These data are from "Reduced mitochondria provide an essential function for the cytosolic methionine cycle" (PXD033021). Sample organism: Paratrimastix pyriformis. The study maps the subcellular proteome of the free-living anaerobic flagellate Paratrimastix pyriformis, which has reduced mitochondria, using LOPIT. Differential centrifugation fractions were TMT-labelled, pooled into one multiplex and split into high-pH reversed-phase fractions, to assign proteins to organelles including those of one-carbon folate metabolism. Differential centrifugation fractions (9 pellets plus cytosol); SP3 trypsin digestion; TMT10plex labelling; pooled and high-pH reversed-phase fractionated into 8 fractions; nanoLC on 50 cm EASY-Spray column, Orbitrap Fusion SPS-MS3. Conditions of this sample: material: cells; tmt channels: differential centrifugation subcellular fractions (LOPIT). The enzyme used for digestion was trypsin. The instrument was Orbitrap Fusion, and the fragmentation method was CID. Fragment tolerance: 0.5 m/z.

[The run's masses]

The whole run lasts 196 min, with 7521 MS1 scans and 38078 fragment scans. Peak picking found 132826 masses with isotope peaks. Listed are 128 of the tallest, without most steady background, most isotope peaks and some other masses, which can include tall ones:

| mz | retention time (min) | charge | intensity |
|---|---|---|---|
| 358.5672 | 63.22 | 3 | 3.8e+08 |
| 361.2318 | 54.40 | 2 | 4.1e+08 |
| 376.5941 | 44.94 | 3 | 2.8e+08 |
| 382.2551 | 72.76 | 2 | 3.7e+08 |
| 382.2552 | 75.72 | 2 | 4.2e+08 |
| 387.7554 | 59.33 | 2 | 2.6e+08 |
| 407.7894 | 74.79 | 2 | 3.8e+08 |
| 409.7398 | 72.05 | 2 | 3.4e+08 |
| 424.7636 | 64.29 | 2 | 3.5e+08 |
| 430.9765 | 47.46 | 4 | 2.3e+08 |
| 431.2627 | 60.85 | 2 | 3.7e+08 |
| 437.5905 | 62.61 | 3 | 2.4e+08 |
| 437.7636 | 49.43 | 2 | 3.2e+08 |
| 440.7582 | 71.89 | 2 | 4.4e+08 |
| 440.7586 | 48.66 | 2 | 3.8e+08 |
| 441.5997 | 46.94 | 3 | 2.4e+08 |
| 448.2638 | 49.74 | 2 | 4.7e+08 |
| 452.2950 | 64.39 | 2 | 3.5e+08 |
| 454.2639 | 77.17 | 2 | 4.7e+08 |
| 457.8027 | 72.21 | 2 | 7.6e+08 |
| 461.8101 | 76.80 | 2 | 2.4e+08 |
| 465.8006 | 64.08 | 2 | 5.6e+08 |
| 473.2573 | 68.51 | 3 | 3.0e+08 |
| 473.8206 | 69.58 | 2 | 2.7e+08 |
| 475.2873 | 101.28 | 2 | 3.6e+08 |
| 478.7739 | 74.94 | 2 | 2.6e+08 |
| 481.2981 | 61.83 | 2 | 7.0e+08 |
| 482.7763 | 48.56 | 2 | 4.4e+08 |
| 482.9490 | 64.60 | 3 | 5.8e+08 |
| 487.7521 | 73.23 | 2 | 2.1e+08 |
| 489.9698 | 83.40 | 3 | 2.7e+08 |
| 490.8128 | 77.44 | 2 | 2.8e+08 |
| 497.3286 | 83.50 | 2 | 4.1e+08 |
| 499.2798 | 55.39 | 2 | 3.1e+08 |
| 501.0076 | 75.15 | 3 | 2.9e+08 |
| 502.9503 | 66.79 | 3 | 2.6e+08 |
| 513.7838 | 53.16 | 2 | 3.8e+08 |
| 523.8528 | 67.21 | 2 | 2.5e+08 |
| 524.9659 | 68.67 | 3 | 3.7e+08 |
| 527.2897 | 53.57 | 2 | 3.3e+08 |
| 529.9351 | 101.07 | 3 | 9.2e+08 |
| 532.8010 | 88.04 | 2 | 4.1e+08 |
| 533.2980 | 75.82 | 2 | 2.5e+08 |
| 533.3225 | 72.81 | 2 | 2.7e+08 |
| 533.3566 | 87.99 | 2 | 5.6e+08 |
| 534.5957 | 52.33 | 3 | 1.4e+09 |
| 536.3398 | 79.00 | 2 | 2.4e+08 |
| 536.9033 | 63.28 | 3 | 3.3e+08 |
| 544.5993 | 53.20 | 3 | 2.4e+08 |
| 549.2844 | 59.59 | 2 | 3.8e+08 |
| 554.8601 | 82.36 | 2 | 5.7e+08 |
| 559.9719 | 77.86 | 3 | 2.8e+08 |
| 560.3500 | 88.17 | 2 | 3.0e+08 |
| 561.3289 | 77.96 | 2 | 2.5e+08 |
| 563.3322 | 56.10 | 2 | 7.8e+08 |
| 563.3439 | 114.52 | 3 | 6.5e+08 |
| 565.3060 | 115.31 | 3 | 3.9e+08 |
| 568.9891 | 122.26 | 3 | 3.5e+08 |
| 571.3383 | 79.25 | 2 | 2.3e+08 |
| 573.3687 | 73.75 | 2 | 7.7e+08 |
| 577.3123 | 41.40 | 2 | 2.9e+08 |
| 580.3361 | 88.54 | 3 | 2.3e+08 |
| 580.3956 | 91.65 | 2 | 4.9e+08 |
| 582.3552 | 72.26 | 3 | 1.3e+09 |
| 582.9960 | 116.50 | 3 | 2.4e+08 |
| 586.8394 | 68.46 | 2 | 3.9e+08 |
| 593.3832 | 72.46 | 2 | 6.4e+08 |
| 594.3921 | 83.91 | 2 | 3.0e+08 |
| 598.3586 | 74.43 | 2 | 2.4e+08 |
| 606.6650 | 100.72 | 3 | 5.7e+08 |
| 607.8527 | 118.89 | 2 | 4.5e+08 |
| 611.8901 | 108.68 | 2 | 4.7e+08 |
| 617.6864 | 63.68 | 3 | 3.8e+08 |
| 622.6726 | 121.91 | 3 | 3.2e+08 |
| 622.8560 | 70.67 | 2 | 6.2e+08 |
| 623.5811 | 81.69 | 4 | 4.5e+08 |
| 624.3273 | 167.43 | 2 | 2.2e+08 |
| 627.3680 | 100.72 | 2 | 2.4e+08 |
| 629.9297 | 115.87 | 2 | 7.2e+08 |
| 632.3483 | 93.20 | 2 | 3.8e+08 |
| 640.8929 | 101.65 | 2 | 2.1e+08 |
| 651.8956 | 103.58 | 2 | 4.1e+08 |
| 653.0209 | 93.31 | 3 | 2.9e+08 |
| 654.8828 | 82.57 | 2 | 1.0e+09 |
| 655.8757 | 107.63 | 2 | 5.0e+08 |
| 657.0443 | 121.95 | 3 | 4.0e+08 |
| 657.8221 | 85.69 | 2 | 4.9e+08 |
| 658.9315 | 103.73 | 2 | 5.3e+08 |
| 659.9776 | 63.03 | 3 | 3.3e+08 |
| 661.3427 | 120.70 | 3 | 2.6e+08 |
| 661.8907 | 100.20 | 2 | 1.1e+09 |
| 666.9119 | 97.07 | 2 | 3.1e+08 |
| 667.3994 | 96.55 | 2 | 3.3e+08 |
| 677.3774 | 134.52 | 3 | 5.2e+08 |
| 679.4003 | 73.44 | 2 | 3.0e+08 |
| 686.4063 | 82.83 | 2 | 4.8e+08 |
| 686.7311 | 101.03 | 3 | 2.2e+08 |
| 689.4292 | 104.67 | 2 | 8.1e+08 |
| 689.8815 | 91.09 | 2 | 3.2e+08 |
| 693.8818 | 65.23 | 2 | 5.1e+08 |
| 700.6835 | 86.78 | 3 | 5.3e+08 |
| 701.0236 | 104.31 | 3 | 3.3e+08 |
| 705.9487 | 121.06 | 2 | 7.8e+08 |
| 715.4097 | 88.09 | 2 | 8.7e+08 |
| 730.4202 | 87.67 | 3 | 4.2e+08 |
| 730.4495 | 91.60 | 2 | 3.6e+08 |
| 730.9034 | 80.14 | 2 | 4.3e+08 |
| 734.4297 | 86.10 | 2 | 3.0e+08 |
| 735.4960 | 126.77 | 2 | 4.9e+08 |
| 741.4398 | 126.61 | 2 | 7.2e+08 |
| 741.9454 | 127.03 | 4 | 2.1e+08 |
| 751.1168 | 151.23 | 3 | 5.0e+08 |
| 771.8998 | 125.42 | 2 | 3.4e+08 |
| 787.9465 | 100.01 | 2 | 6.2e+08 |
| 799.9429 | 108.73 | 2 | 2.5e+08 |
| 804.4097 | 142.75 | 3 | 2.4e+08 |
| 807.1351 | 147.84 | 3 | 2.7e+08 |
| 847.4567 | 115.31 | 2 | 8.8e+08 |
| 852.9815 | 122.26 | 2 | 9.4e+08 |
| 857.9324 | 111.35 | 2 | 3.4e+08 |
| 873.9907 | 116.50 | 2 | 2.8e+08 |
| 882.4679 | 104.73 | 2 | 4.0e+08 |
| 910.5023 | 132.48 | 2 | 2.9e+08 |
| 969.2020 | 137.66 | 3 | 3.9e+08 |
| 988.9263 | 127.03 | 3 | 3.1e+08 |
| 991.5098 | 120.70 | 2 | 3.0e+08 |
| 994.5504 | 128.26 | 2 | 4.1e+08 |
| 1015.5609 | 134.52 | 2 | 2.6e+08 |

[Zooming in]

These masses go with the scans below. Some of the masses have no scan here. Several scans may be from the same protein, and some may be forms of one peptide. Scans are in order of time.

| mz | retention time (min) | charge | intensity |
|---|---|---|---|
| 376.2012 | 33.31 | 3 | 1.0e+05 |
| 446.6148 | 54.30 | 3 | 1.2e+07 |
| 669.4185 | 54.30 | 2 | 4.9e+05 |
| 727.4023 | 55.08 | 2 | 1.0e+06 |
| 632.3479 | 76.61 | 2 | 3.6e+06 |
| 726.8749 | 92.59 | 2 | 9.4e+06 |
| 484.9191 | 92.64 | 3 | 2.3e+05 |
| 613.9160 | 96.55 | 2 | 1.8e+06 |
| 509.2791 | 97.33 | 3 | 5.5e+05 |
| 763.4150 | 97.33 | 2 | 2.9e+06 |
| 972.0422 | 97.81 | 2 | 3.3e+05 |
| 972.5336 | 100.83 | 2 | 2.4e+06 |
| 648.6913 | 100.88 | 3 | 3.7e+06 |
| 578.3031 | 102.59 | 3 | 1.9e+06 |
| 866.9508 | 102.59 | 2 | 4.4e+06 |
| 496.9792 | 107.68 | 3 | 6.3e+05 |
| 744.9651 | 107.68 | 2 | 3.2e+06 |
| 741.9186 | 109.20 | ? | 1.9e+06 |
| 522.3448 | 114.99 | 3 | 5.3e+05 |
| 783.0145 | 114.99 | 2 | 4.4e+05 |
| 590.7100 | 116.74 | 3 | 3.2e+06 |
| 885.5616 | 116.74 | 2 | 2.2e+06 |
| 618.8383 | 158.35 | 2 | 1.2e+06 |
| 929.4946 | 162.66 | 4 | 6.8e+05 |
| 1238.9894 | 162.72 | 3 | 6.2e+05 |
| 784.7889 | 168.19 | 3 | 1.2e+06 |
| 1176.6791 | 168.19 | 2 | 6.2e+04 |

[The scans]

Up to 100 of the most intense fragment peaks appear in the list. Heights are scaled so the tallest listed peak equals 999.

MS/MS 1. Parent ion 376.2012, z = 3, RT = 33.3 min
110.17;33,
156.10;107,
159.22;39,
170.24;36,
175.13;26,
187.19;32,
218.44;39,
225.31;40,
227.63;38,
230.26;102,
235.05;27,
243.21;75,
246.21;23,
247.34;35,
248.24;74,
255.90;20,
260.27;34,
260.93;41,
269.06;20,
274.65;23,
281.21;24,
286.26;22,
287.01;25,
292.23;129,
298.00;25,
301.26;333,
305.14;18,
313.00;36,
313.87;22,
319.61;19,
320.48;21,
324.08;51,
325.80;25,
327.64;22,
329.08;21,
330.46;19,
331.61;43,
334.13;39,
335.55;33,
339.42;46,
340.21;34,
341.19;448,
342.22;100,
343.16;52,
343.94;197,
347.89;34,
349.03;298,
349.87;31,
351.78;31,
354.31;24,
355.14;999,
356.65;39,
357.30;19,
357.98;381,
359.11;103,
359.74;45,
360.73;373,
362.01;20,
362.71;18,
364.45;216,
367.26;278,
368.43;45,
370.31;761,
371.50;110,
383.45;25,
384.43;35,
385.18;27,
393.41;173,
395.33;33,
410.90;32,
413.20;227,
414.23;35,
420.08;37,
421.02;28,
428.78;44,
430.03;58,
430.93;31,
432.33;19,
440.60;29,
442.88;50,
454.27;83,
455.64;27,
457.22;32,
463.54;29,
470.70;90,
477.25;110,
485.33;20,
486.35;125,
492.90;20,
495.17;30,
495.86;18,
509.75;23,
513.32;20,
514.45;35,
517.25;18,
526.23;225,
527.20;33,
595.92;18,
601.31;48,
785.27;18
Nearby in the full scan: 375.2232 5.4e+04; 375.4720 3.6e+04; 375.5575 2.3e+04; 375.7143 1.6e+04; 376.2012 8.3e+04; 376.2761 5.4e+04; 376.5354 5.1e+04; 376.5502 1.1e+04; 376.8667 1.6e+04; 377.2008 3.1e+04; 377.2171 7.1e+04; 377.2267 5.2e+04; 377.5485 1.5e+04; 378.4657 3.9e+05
Proposed sequence: [TMT6plex]-HSM[Oxidation]LAVSH
ID confidence: almost certain
Protein: Narbonolide/10-deoxymethynolide synthase PikA1 (PAPYR_8948, A0ABQ8U9J5)
Fragment assignments: H immonium (110.17) | y1 (156.10) | y2 (243.21) | b3²⁺ (301.26) | y3 (342.22) | b4²⁺ (357.98) | b1 (367.26) | b1 M+1 (368.43) | parent-H2O³⁺ (370.31) | b5²⁺ (393.41) | y4 (413.20) | y4 M+1 (414.23) | b2 (454.27) | b7-H2O²⁺ (477.25) | b7²⁺ (486.35) | y5 (526.23) | y5 M+1 (527.20) | b3 (601.31)

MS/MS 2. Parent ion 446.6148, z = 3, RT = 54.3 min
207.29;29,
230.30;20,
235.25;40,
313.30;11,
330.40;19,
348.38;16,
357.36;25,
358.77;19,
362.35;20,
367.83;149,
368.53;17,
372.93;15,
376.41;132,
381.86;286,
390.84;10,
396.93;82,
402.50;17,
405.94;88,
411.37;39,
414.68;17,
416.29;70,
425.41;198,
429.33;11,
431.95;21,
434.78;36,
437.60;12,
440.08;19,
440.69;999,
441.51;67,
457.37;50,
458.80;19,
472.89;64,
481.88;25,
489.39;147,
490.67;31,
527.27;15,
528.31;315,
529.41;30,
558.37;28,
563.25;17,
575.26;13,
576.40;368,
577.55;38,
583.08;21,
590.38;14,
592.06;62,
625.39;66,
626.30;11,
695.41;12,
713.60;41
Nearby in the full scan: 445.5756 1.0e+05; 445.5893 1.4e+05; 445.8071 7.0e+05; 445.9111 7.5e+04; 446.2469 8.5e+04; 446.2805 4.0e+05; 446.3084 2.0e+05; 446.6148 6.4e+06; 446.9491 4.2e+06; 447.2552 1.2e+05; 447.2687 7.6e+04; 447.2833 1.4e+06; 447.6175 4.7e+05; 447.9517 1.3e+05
Proposed sequence: [TMT6plex]-AGVAPHSLK[TMT6plex]
ID confidence: almost certain
Protein: Narbonolide/10-deoxymethynolide synthase PikA1 (PAPYR_8948, A0ABQ8U9J5)
Fragment assignments: y4²⁺ (357.36) | y1 (376.41) | b6²⁺ (381.86) | y5-H2O²⁺ (396.93) | y5²⁺ (405.94) | b7-H2O²⁺ (416.29) | b7²⁺ (425.41) | parent-H2O³⁺ (440.69) | b3 (457.37) | y2 (489.39) | b4 (528.31) | b4 M+1 (529.41) | y3-H2O (558.37) | y3 (576.40) | y3 M+1 (577.55) | b5 (625.39) | b5 M+1 (626.30) | y4 (713.60)

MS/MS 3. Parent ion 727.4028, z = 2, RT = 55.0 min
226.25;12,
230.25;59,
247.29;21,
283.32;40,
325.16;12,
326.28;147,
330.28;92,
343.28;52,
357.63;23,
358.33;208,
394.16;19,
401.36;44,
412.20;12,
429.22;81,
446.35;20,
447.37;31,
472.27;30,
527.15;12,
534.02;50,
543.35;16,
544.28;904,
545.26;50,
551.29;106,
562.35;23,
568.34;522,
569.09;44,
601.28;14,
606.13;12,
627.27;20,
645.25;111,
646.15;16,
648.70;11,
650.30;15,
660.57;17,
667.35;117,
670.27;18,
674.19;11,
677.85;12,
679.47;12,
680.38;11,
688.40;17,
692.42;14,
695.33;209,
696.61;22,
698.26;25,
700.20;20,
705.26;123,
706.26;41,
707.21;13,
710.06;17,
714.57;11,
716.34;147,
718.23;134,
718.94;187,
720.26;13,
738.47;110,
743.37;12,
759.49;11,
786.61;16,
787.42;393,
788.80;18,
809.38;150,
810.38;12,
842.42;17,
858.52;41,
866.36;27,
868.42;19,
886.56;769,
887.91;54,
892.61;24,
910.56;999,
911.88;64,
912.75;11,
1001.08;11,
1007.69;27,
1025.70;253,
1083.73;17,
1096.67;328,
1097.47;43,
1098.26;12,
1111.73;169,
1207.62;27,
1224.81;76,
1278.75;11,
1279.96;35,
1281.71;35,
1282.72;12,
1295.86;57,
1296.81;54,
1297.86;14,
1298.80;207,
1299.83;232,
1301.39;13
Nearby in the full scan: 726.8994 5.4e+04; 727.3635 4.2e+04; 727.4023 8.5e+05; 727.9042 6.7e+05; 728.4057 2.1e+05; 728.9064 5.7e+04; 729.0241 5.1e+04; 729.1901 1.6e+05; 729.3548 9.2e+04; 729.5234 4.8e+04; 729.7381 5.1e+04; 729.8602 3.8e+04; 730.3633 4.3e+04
Proposed sequence: [TMT6plex]-QADTAAVPQPAR
ID confidence: almost certain
Protein: Narbonolide/10-deoxymethynolide synthase PikA1 (PAPYR_8948, A0ABQ8U9J5)
Fragment assignments: y3-NH3 (326.28) | a1 (330.28) | y3 (343.28) | b1 (358.33) | a2 (401.36) | b2 (429.22) | b3 (544.28) | b3 M+1 (545.26) | y5-NH3 (551.29) | y5 (568.34) | b4-H2O (627.27) | b4 (645.25) | b4 M+1 (646.15) | y6 (667.35) | b5-H2O (698.26) | b5 (716.34) | parent-H2O²⁺ (718.23) | y7 (738.47) | b6 (787.42) | y8 (809.38) | y8 M+1 (810.38) | a7 (858.52) | b7 (886.56) | y9-H2O (892.61) | y9 (910.56) | y10-H2O (1007.69) | y10 (1025.70) | y11 (1096.67) | b9 (1111.73)

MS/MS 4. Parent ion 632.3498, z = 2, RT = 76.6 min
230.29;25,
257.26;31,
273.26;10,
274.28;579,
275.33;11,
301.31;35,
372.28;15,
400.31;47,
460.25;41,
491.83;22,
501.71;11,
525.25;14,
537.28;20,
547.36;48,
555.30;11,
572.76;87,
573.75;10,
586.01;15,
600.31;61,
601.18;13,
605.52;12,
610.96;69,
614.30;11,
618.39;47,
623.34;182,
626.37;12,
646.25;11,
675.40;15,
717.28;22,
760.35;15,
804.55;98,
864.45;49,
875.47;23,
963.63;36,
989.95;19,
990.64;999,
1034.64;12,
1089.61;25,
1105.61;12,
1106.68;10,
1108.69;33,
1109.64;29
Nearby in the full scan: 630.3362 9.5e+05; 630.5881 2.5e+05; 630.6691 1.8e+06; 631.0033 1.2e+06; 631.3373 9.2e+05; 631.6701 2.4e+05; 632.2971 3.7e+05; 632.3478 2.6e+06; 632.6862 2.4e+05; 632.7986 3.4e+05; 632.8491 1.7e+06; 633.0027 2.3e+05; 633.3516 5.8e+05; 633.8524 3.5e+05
Proposed sequence: [TMT6plex]-AVFAGEADVR
ID confidence: almost certain
Protein: Narbonolide/10-deoxymethynolide synthase PikA1 (PAPYR_8948, A0ABQ8U9J5)
Fragment assignments: y2-NH3 (257.26) | y2 (274.28) | b1 (301.31) | b2 (400.31) | y4 (460.25) | b3 (547.36) | b4-H2O (600.31) | b4-H2O M+1 (601.18) | b4 (618.39) | parent-H2O²⁺ (623.34) | b5 (675.40) | y7 (717.28) | b6 (804.55) | y8 (864.45) | b7 (875.47) | y9 (963.63) | b8 (990.64) | b9 (1089.61)

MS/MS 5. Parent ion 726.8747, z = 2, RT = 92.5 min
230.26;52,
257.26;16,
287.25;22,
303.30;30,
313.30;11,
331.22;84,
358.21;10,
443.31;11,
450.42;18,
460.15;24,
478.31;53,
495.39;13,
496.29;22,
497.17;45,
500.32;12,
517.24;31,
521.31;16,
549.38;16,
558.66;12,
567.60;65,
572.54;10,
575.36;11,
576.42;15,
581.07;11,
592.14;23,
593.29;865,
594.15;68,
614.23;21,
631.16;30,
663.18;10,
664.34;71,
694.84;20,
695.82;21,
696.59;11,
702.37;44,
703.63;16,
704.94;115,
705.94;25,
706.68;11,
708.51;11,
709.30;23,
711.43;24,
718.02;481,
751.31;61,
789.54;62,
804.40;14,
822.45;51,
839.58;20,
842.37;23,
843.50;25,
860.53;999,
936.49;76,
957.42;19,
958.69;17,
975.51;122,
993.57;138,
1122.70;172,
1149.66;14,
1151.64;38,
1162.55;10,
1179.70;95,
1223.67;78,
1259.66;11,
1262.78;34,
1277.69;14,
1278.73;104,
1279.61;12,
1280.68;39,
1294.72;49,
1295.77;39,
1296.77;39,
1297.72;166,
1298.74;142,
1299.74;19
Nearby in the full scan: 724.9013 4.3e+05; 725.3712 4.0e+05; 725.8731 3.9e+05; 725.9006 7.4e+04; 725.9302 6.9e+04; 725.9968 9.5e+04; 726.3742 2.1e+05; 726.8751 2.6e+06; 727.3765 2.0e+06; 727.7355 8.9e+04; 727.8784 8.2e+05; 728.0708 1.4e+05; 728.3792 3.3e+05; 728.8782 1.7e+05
Proposed sequence: [TMT6plex]-TFDASANGWVR
ID confidence: almost certain
Protein: Narbonolide/10-deoxymethynolide synthase PikA1 (PAPYR_8948, A0ABQ8U9J5)
Fragment assignments: a1 (303.30) | b1 (331.22) | b2 (478.31) | y4 (517.24) | b3 (593.29) | b3 M+1 (594.15) | y5-NH3 (614.23) | b4 (664.34) | y6 (702.37) | parent-H2O²⁺ (718.02) | b5 (751.31) | y7 (789.54) | b6 (822.45) | y8-H2O (842.37) | y8-NH3 (843.50) | y8 (860.53) | b7 (936.49) | y9 (975.51) | b8 (993.57) | y10 (1122.70) | a9 (1151.64) | b9 (1179.70) | b10 (1278.73) | b10 M+1 (1279.61)

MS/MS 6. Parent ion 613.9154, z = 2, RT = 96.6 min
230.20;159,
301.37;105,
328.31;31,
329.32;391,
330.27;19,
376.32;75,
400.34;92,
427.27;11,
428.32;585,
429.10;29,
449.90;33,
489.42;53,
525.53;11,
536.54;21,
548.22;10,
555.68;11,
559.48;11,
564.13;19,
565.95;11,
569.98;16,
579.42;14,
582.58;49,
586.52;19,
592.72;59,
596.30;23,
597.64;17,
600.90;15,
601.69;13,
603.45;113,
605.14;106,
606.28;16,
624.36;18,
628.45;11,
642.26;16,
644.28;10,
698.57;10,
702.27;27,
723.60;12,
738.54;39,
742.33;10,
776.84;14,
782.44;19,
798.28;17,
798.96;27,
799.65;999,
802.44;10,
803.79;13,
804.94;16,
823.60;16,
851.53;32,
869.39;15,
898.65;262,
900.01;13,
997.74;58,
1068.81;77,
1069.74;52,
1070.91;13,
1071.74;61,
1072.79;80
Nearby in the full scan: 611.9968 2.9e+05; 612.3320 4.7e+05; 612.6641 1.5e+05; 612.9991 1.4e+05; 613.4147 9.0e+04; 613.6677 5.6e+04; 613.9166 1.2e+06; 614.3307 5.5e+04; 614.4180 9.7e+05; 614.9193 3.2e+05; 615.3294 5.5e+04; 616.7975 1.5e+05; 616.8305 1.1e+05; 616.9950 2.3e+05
Proposed sequence: [TMT6plex]-VVPVNLK[TMT6plex]
ID confidence: almost certain
Protein: Narbonolide/10-deoxymethynolide synthase PikA1 (PAPYR_8948, A0ABQ8U9J5)
Fragment assignments: a1 (301.37) | b1 (329.32) | y1 (376.32) | a2 (400.34) | b2 (428.32) | y6²⁺ (449.90) | y2 (489.42) | y3 (603.45) | parent-H2O²⁺ (605.14) | b5 (738.54) | y5 (799.65) | b6 (851.53) | y6 (898.65)

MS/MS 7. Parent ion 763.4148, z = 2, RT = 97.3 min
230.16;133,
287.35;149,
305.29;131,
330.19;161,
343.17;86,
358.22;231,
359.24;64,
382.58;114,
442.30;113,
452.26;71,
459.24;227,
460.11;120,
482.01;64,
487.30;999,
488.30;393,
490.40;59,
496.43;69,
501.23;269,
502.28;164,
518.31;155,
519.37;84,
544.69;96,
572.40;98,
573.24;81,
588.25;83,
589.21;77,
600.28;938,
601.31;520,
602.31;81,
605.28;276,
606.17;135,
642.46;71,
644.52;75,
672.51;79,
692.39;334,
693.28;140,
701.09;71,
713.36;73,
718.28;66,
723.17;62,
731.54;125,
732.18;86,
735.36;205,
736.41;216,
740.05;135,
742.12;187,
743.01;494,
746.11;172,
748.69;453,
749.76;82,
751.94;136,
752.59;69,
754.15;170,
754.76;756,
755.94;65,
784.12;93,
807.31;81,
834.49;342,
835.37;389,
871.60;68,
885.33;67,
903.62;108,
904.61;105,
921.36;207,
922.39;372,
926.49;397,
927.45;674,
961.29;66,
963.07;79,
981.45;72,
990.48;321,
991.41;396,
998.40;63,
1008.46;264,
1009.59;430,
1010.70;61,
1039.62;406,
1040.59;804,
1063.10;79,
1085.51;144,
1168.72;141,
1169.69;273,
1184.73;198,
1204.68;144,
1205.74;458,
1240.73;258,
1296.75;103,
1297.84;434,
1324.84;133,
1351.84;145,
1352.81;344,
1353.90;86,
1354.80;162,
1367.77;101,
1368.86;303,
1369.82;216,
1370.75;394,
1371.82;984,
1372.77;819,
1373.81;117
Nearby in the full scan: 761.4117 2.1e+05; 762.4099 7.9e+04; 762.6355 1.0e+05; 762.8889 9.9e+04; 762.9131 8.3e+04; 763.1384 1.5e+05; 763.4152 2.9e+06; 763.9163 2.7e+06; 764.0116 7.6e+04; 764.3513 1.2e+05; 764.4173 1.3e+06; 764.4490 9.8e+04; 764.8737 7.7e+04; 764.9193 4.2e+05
Proposed sequence: [TMT6plex]-GAELYASSPVFR
ID confidence: almost certain
Protein: Narbonolide/10-deoxymethynolide synthase PikA1 (PAPYR_8948, A0ABQ8U9J5)
Fragment assignments: b1 (287.35) | a2 (330.19) | b2 (358.22) | b2 M+1 (359.24) | a3 (459.24) | b3 (487.30) | b3 M+1 (488.30) | y4 (518.31) | a4 (572.40) | b4 (600.28) | y5 (605.28) | y5 M+1 (606.17) | y6 (692.39) | y6 M+1 (693.28) | a5 (735.36) | parent-H2O²⁺ (754.76) | b6 (834.49) | y8 (926.49) | b8 (1008.46) | y9 (1039.62) | y10 (1168.72) | b10 (1204.68) | b11 (1351.84)

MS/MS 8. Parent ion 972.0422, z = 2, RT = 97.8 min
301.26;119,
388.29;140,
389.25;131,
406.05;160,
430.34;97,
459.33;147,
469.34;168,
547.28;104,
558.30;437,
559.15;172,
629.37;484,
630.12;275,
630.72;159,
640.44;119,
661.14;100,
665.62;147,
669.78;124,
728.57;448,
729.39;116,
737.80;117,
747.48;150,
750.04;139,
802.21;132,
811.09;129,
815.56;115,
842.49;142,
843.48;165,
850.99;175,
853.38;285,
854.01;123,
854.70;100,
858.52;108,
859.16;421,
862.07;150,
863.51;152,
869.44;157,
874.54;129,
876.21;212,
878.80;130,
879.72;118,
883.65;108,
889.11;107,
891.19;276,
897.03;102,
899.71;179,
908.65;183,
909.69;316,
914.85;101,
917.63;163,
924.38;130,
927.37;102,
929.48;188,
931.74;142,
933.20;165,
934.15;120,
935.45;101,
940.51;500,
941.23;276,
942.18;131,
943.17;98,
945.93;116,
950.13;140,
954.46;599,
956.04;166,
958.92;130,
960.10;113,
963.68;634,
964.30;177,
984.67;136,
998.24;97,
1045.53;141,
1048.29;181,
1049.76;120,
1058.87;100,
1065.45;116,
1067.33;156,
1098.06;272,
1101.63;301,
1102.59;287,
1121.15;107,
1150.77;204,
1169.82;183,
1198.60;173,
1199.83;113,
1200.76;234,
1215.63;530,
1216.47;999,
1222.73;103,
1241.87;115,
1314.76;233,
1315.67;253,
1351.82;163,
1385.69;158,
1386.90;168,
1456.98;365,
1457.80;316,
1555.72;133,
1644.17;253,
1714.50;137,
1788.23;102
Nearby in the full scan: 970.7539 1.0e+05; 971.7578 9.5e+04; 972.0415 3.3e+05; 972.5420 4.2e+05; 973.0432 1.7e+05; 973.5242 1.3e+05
Proposed sequence: [TMT6plex]-ASVAAVNGPSLTVVSGER
ID confidence: almost certain
Protein: Narbonolide/10-deoxymethynolide synthase PikA1 (PAPYR_8948, A0ABQ8U9J5)
Fragment assignments: b1 (301.26) | b2 (388.29) | a3 (459.33) | b3-H2O (469.34) | y5 (547.28) | b4 (558.30) | b4 M+1 (559.15) | b5 (629.37) | b6 (728.57) | b6 M+1 (729.39) | y7 (747.48) | b7 (842.49) | y8-NH3 (843.48) | b8 (899.71) | y11 (1101.63) | y12-NH3 (1198.60) | y12 (1215.63) | y13 (1314.76) | y14 (1385.69) | y15 (1456.98) | y15 M+1 (1457.80) | y16 (1555.72)

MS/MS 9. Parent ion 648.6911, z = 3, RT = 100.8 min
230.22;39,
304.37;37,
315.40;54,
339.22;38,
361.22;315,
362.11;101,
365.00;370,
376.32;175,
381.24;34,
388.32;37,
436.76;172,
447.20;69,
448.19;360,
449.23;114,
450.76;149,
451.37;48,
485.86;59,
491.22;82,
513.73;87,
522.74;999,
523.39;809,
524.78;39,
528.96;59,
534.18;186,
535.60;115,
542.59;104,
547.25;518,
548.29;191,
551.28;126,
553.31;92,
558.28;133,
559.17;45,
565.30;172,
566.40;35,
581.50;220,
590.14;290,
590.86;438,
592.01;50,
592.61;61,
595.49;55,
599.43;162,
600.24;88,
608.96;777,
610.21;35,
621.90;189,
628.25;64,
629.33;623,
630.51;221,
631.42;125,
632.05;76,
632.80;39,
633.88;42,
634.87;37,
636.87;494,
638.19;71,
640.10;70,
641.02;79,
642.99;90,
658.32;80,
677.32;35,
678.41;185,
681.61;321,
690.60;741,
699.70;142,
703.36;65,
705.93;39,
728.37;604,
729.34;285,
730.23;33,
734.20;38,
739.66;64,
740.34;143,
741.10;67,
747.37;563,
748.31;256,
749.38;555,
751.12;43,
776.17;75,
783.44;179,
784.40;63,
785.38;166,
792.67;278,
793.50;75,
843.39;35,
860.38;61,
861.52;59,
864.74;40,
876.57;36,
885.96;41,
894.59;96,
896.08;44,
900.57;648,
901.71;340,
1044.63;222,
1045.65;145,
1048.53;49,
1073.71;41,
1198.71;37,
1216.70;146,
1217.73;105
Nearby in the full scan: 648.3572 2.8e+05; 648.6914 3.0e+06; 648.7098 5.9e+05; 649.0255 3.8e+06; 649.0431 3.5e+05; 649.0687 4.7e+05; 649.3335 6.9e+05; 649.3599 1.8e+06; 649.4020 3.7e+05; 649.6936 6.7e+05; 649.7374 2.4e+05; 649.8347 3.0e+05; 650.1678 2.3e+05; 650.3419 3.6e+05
Relative to scan 8, the neutral mass is about 0.98 Da heavier. The peaks in common include scan 8's b2, b4, b5, b6, y5 and y7.
Proposed sequence: [TMT6plex]-ASVAAVN[Deamidated]GPSLTVVSGER
ID confidence: almost certain
Protein: Narbonolide/10-deoxymethynolide synthase PikA1 (PAPYR_8948, A0ABQ8U9J5)
Fragment assignments: y3 (361.22) | y3 M+1 (362.11) | b2 (388.32) | y4 (448.19) | y4 M+1 (449.23) | b8²⁺ (450.76) | y10-H2O²⁺ (513.73) | y10²⁺ (522.74) | y5 (547.25) | y5 M+1 (548.29) | y11²⁺ (551.28) | b4 (558.28) | b4 M+1 (559.17) | b11²⁺ (599.43) | y12²⁺ (608.96) | b5 (629.33) | b5 M+1 (630.51) | parent-H2O³⁺ (642.99) | y13²⁺ (658.32) | b13-H2O²⁺ (690.60) | b13²⁺ (699.70) | b6 (728.37) | y7 (747.37) | y7 M+1 (748.31) | b14²⁺ (749.38) | b15-H2O²⁺ (783.44) | b15²⁺ (792.67) | y8 (860.38) | b8 (900.57) | b8 M+1 (901.71) | y10 (1044.63) | y10 M+1 (1045.65) | y12 (1216.70) | y12 M+1 (1217.73)

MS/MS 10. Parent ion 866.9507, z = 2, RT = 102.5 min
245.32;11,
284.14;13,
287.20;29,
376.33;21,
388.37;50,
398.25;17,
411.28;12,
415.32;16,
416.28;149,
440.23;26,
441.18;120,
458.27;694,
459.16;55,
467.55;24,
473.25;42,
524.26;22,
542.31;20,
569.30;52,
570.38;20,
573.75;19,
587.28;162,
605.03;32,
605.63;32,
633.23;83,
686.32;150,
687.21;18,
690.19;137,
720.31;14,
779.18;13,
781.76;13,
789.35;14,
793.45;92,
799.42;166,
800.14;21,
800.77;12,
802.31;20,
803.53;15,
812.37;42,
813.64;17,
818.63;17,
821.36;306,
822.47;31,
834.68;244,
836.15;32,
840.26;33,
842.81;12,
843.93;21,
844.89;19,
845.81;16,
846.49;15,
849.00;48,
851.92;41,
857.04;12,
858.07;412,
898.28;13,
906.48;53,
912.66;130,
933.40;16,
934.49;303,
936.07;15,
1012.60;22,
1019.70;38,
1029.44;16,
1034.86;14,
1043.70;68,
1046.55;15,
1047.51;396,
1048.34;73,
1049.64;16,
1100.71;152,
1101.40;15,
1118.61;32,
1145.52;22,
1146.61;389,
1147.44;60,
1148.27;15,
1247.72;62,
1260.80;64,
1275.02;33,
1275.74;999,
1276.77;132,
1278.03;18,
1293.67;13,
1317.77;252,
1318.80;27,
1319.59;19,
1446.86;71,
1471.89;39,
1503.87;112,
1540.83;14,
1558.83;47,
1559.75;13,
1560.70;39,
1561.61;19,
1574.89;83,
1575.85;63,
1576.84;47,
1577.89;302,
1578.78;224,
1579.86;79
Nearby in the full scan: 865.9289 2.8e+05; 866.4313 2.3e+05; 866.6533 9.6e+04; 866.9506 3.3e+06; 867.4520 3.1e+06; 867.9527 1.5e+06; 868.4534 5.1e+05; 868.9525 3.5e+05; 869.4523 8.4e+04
Proposed sequence: [TMT6plex]-GEGC[Carbamidomethyl]GMLLVEPVSR
ID confidence: almost certain
Protein: Narbonolide/10-deoxymethynolide synthase PikA1 (PAPYR_8948, A0ABQ8U9J5)
Fragment assignments: b1 (287.20) | a2 (388.37) | b2 (416.28) | y4-H2O (440.23) | y4-NH3 (441.18) | y4 (458.27) | y4 M+1 (459.16) | b3 (473.25) | y5-H2O (569.30) | y5 (587.28) | b4 (633.23) | y6 (686.32) | y6 M+1 (687.21) | b5 (690.19) | a6 (793.45) | y7 (799.42) | b6 (821.36) | b6 M+1 (822.47) | parent-H2O²⁺ (858.07) | a7 (906.48) | y8 (912.66) | b7 (934.49) | y9 (1043.70) | b8 (1047.51) | b8 M+1 (1048.34) | y10 (1100.71) | a9 (1118.61) | b9 (1146.61) | b9 M+1 (1147.44) | a10 (1247.72) | y11 (1260.80) | b10 (1275.74) | b10 M+1 (1276.77) | y12 (1317.77) | y12 M+1 (1318.80) | y13 (1446.86) | b12 (1471.89) | b13 (1558.83) | b13 M+1 (1559.75)

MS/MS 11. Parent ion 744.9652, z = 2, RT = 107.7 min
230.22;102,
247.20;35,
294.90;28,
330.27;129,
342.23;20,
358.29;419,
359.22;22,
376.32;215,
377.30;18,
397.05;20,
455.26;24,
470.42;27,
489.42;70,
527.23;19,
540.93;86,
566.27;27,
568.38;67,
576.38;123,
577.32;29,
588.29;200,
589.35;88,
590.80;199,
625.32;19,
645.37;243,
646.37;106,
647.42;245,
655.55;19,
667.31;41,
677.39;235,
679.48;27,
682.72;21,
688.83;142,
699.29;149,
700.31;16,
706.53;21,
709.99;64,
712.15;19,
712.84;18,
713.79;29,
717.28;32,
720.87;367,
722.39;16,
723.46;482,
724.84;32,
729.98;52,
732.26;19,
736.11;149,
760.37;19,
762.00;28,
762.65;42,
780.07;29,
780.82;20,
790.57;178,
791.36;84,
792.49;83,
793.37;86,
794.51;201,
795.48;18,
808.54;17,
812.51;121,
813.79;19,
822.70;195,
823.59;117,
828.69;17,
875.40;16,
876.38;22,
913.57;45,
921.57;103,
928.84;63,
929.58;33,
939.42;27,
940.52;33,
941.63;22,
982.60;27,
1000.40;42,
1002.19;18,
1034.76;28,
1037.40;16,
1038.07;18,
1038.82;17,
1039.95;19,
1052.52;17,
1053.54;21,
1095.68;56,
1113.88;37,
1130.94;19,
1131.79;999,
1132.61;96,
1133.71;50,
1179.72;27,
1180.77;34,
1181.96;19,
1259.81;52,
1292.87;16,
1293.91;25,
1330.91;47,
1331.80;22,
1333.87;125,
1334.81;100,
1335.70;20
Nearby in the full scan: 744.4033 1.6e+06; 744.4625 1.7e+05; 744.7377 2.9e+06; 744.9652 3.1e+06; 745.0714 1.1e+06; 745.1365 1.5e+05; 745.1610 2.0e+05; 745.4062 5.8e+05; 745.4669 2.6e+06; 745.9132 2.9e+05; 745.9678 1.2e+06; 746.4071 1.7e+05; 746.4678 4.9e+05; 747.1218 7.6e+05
Proposed sequence: [TMT6plex]-QPLMITSIK[TMT6plex]
ID confidence: almost certain
Protein: Narbonolide/10-deoxymethynolide synthase PikA1 (PAPYR_8948, A0ABQ8U9J5)
Fragment assignments: a1 (330.27) | b1 (358.29) | y1 (376.32) | y1 M+1 (377.30) | b2 (455.26) | y2 (489.42) | b3 (568.38) | y3 (576.38) | y3 M+1 (577.32) | y4 (677.39) | b4 (699.29) | b4 M+1 (700.31) | parent-H2O²⁺ (736.11) | y5 (790.57) | b5-H2O (794.51) | b5 (812.51) | b6 (913.57) | y6 (921.57) | b7-H2O (982.60) | y7 (1034.76) | b8-H2O (1095.68) | y8 (1131.79) | y8 M+1 (1132.61)

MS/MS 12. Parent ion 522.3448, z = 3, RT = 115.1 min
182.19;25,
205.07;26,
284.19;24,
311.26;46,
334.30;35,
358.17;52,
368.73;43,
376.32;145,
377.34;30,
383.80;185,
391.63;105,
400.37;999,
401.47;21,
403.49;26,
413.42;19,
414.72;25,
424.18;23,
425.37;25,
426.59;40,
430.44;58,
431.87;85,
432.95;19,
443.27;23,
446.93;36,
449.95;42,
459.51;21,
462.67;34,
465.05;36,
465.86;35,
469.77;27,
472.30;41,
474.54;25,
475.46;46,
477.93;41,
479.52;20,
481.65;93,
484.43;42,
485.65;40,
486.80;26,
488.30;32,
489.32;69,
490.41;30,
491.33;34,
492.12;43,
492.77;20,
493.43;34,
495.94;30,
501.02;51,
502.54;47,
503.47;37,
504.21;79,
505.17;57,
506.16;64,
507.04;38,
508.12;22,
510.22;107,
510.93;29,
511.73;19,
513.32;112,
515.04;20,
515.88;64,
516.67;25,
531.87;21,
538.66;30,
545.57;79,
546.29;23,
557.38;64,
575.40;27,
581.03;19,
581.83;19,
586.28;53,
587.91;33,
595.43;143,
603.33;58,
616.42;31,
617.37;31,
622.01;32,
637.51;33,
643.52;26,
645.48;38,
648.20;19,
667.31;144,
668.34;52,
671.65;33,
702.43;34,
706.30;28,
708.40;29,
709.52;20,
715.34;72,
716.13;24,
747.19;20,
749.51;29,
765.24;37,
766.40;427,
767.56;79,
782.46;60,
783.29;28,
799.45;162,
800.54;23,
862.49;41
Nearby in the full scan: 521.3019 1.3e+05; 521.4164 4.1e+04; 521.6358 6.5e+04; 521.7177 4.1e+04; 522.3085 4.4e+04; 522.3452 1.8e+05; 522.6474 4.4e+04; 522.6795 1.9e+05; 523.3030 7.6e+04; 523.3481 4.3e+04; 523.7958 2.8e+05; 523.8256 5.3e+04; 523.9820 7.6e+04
Against scan 6, the neutral mass is about 338.20 Da heavier. The peaks in common include scan 6's y1, y2, y3 and y5. Moved by the same mass: that scan's b1 to 667.31 (b5 here), b2 to 766.40 (b6 here).
Proposed sequence: [TMT6plex]-AVPAVVPVNLK[TMT6plex]
ID confidence: almost certain
Protein: Narbonolide/10-deoxymethynolide synthase PikA1 (PAPYR_8948, A0ABQ8U9J5)
Fragment assignments: y1 (376.32) | y1 M+1 (377.34) | b6²⁺ (383.80) | y5²⁺ (400.37) | b8²⁺ (481.65) | y2 (489.32) | y2 M+1 (490.41) | b10²⁺ (595.43) | y3 (603.33) | b5 (667.31) | b5 M+1 (668.34) | y4 (702.43) | b6 (766.40) | b6 M+1 (767.56) | y5 (799.45) | y5 M+1 (800.54)

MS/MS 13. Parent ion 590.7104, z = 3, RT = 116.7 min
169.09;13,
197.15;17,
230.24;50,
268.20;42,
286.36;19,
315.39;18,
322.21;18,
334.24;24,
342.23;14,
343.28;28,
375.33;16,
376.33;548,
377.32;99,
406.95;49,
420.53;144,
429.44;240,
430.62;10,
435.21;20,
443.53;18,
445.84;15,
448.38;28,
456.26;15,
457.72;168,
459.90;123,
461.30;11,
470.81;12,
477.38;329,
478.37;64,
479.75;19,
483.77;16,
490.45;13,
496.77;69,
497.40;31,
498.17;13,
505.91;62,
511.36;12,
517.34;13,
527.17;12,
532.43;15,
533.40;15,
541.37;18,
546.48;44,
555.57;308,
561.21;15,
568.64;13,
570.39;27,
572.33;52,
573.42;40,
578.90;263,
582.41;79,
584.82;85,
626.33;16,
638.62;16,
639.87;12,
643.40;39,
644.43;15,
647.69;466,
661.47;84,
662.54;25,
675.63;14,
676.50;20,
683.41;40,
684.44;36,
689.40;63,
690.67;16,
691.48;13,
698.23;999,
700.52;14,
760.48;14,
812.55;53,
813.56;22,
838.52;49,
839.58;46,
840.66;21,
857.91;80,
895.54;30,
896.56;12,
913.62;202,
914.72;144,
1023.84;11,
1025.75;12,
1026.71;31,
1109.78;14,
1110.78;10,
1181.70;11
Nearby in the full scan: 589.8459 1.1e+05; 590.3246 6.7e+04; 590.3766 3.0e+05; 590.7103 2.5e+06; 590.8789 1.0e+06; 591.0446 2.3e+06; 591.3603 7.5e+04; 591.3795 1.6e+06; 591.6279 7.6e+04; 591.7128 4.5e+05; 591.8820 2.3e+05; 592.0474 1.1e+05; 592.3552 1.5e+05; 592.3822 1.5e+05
Proposed sequence: [TMT6plex]-IIVQETPVALTK[TMT6plex]
ID confidence: almost certain
Protein: Narbonolide/10-deoxymethynolide synthase PikA1 (PAPYR_8948, A0ABQ8U9J5)
Fragment assignments: b1 (343.28) | y1 (376.33) | y1 M+1 (377.32) | y6-H2O²⁺ (420.53) | y6²⁺ (429.44) | b6-H2O²⁺ (448.38) | b6²⁺ (457.72) | y2 (477.38) | y2 M+1 (478.37) | b7²⁺ (505.91) | b8-H2O²⁺ (546.48) | b8²⁺ (555.57) | parent-H2O³⁺ (584.82) | y4-H2O (643.40) | y4-H2O M+1 (644.43) | b10²⁺ (647.69) | y4 (661.47) | y4 M+1 (662.54) | b4 (683.41) | b11²⁺ (698.23) | b5 (812.55) | b5 M+1 (813.56) | b6-H2O (895.54) | b6-H2O M+1 (896.56) | b6 (913.62) | b6 M+1 (914.72)

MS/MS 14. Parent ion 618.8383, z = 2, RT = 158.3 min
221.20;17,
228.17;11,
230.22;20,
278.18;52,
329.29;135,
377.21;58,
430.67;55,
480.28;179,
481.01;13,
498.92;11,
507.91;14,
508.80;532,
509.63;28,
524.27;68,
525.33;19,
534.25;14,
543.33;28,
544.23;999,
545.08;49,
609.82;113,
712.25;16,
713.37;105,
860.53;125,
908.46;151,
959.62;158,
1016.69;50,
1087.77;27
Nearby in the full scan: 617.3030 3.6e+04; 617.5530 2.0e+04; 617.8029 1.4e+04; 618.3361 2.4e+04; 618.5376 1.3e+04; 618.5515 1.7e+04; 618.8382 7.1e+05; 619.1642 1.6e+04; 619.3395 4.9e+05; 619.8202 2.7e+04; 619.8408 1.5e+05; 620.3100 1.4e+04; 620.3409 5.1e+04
Proposed sequence: [TMT6plex]-VPVGMFVGAM
ID confidence: almost certain
Protein: Narbonolide/10-deoxymethynolide synthase PikA1 (PAPYR_8948, A0ABQ8U9J5)
Fragment assignments: y2 (221.20) | y3 (278.18) | b1 (329.29) | y4 (377.21) | y5 (524.27) | parent-H2O²⁺ (609.82) | b5 (713.37) | b6 (860.53) | y9 (908.46) | b7 (959.62) | b8 (1016.69) | b9 (1087.77)

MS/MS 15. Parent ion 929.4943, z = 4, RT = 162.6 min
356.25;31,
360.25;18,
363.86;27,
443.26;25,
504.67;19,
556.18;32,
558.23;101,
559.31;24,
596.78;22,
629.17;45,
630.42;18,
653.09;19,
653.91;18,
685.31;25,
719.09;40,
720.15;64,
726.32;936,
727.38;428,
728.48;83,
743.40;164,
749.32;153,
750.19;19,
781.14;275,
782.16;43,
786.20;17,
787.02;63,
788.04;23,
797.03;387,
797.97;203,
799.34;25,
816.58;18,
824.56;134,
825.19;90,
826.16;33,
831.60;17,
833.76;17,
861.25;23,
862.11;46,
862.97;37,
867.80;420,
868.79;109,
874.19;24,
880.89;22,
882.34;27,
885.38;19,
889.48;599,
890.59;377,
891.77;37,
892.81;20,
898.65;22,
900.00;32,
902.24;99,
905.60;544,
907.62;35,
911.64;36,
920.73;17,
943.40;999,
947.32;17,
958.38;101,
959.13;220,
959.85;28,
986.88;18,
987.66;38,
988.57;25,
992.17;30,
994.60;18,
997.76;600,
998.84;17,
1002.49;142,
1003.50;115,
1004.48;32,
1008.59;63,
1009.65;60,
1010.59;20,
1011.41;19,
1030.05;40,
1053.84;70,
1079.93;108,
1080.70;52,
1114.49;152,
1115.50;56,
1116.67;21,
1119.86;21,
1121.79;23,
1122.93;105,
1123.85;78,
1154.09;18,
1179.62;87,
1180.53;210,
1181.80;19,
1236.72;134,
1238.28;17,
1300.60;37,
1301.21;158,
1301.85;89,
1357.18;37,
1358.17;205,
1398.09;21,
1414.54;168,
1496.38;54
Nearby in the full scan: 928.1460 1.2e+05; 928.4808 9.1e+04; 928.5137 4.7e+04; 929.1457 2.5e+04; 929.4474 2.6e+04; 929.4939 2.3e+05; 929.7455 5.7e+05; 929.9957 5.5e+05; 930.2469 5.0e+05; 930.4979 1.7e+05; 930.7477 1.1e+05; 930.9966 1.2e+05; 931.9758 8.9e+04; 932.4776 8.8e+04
Proposed sequence: [TMT6plex]-QSM[Oxidation]QQC[Carbamidomethyl]DSLLRPLLGGQSLLELIYPAPTANR
ID confidence: almost certain
Protein: Narbonolide/10-deoxymethynolide synthase PikA1 (PAPYR_8948, A0ABQ8U9J5)
Fragment assignments: y7²⁺ (363.86) | y4-H2O (443.26) | y5 (558.23) | y5 M+1 (559.31) | y7 (726.32) | y7 M+1 (727.38) | b11²⁺ (797.03) | y8 (889.48) | y8 M+1 (890.59) | b13²⁺ (902.24) | b14²⁺ (958.38) | y9 (1002.49) | y9 M+1 (1003.50) | b6 (1008.59) | b17²⁺ (1079.93) | b18²⁺ (1122.93) | b19²⁺ (1179.62) | b21²⁺ (1300.60) | b22²⁺ (1357.18)

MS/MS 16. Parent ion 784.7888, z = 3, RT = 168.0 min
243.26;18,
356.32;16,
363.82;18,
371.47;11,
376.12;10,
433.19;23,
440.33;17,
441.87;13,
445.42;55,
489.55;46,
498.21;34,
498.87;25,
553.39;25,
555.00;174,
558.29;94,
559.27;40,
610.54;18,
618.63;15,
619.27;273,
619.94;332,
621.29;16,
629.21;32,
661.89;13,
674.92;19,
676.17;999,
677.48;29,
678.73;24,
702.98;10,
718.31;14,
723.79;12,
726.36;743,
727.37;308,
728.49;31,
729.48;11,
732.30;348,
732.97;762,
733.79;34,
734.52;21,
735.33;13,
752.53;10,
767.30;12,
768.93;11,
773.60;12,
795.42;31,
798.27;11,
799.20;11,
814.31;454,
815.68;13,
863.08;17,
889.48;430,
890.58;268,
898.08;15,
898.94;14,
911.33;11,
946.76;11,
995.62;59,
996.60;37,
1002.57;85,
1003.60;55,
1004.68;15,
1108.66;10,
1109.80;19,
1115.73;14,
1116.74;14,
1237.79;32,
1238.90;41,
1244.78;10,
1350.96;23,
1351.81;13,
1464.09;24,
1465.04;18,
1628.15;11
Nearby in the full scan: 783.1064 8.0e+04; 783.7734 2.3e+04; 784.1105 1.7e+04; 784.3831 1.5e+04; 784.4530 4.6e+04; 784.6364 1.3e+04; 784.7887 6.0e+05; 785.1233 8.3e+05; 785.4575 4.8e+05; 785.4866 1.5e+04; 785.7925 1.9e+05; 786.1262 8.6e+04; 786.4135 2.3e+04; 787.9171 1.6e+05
Relative to scan 15, this peptide measures about 1362.60 Da lighter. The peaks in common include that scan's y5, y7, y8 and y9. Shifted by that mass, divided by the ion's charge: scan 15's b21²⁺ to 619.27 (b10²⁺ here), b22²⁺ to 676.17 (b11²⁺ here).
Proposed sequence: [TMT6plex]-PLLGGQSLLELIYPAPTANR
ID confidence: almost certain
Protein: Narbonolide/10-deoxymethynolide synthase PikA1 (PAPYR_8948, A0ABQ8U9J5)
Fragment assignments: y8²⁺ (445.42) | b3 (553.39) | b9²⁺ (555.00) | y5 (558.29) | y5 M+1 (559.27) | b10²⁺ (619.27) | y6 (629.21) | b11²⁺ (676.17) | y7 (726.36) | y7 M+1 (727.37) | b12²⁺ (732.30) | b6 (795.42) | b13²⁺ (814.31) | y8 (889.48) | y8 M+1 (890.58) | b8 (995.62) | b8 M+1 (996.60) | y9 (1002.57) | y9 M+1 (1003.60) | b10 (1237.79) | b11 (1350.96) | b11 M+1 (1351.81) | b12 (1464.09) | b12 M+1 (1465.04)

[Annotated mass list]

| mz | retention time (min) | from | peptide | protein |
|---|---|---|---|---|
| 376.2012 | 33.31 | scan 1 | [TMT6plex]-HSM[Oxidation]LAVSH | Narbonolide/10-deoxymethynolide synthase PikA1 (A0ABQ8U9J5) |
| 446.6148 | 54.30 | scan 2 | [TMT6plex]-AGVAPHSLK[TMT6plex] | Narbonolide/10-deoxymethynolide synthase PikA1 (A0ABQ8U9J5) |
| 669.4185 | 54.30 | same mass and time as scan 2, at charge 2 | [TMT6plex]-AGVAPHSLK[TMT6plex] | Narbonolide/10-deoxymethynolide synthase PikA1 (A0ABQ8U9J5) |
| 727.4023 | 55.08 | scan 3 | [TMT6plex]-QADTAAVPQPAR | Narbonolide/10-deoxymethynolide synthase PikA1 (A0ABQ8U9J5) |
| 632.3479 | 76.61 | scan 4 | [TMT6plex]-AVFAGEADVR | Narbonolide/10-deoxymethynolide synthase PikA1 (A0ABQ8U9J5) |
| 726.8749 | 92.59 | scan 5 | [TMT6plex]-TFDASANGWVR | Narbonolide/10-deoxymethynolide synthase PikA1 (A0ABQ8U9J5) |
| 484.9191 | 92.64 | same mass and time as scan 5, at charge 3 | [TMT6plex]-TFDASANGWVR | Narbonolide/10-deoxymethynolide synthase PikA1 (A0ABQ8U9J5) |
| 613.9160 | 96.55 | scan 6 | [TMT6plex]-VVPVNLK[TMT6plex] | Narbonolide/10-deoxymethynolide synthase PikA1 (A0ABQ8U9J5) |
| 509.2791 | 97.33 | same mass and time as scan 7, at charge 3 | [TMT6plex]-GAELYASSPVFR | Narbonolide/10-deoxymethynolide synthase PikA1 (A0ABQ8U9J5) |
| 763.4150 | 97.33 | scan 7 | [TMT6plex]-GAELYASSPVFR | Narbonolide/10-deoxymethynolide synthase PikA1 (A0ABQ8U9J5) |
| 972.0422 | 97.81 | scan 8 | [TMT6plex]-ASVAAVNGPSLTVVSGER | Narbonolide/10-deoxymethynolide synthase PikA1 (A0ABQ8U9J5) |
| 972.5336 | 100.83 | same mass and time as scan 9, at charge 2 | [TMT6plex]-ASVAAVN[Deamidated]GPSLTVVSGER | Narbonolide/10-deoxymethynolide synthase PikA1 (A0ABQ8U9J5) |
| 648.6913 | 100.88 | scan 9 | [TMT6plex]-ASVAAVN[Deamidated]GPSLTVVSGER | Narbonolide/10-deoxymethynolide synthase PikA1 (A0ABQ8U9J5) |
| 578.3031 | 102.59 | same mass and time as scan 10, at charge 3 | [TMT6plex]-GEGC[Carbamidomethyl]GMLLVEPVSR | Narbonolide/10-deoxymethynolide synthase PikA1 (A0ABQ8U9J5) |
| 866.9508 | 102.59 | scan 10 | [TMT6plex]-GEGC[Carbamidomethyl]GMLLVEPVSR | Narbonolide/10-deoxymethynolide synthase PikA1 (A0ABQ8U9J5) |
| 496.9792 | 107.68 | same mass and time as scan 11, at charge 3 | [TMT6plex]-QPLMITSIK[TMT6plex] | Narbonolide/10-deoxymethynolide synthase PikA1 (A0ABQ8U9J5) |
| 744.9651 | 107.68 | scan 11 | [TMT6plex]-QPLMITSIK[TMT6plex] | Narbonolide/10-deoxymethynolide synthase PikA1 (A0ABQ8U9J5) |
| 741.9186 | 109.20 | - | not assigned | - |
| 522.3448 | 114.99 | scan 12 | [TMT6plex]-AVPAVVPVNLK[TMT6plex] | Narbonolide/10-deoxymethynolide synthase PikA1 (A0ABQ8U9J5) |
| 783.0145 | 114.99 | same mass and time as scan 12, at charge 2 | [TMT6plex]-AVPAVVPVNLK[TMT6plex] | Narbonolide/10-deoxymethynolide synthase PikA1 (A0ABQ8U9J5) |
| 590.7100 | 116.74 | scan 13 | [TMT6plex]-IIVQETPVALTK[TMT6plex] | Narbonolide/10-deoxymethynolide synthase PikA1 (A0ABQ8U9J5) |
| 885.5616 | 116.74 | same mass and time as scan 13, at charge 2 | [TMT6plex]-IIVQETPVALTK[TMT6plex] | Narbonolide/10-deoxymethynolide synthase PikA1 (A0ABQ8U9J5) |
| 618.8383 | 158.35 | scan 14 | [TMT6plex]-VPVGMFVGAM | Narbonolide/10-deoxymethynolide synthase PikA1 (A0ABQ8U9J5) |
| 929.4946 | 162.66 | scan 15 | [TMT6plex]-QSM[Oxidation]QQC[Carbamidomethyl]DSLLRPLLGGQSLLELIYPAPTANR | Narbonolide/10-deoxymethynolide synthase PikA1 (A0ABQ8U9J5) |
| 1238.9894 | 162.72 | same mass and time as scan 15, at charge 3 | [TMT6plex]-QSM[Oxidation]QQC[Carbamidomethyl]DSLLRPLLGGQSLLELIYPAPTANR | Narbonolide/10-deoxymethynolide synthase PikA1 (A0ABQ8U9J5) |
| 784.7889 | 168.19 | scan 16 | [TMT6plex]-PLLGGQSLLELIYPAPTANR | Narbonolide/10-deoxymethynolide synthase PikA1 (A0ABQ8U9J5) |
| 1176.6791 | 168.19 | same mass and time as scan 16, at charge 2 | [TMT6plex]-PLLGGQSLLELIYPAPTANR | Narbonolide/10-deoxymethynolide synthase PikA1 (A0ABQ8U9J5) |

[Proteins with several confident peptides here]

- Scans 1, 2, 3, 4, 5, 6, 7, 8, 9, 10, 11, 12, 13, 14, 15 and 16: 15 peptides of Narbonolide/10-deoxymethynolide synthase PikA1 (PAPYR_8948, A0ABQ8U9J5). These scans cover residues 8022-8030, 8035-8044, 8147-8171, 8259-8267, 8313-8323, 8349-8360, 8455-8466, 8484-8526, 8608-8617, 8629-8646 and 8664-8671 of its 17079 residues.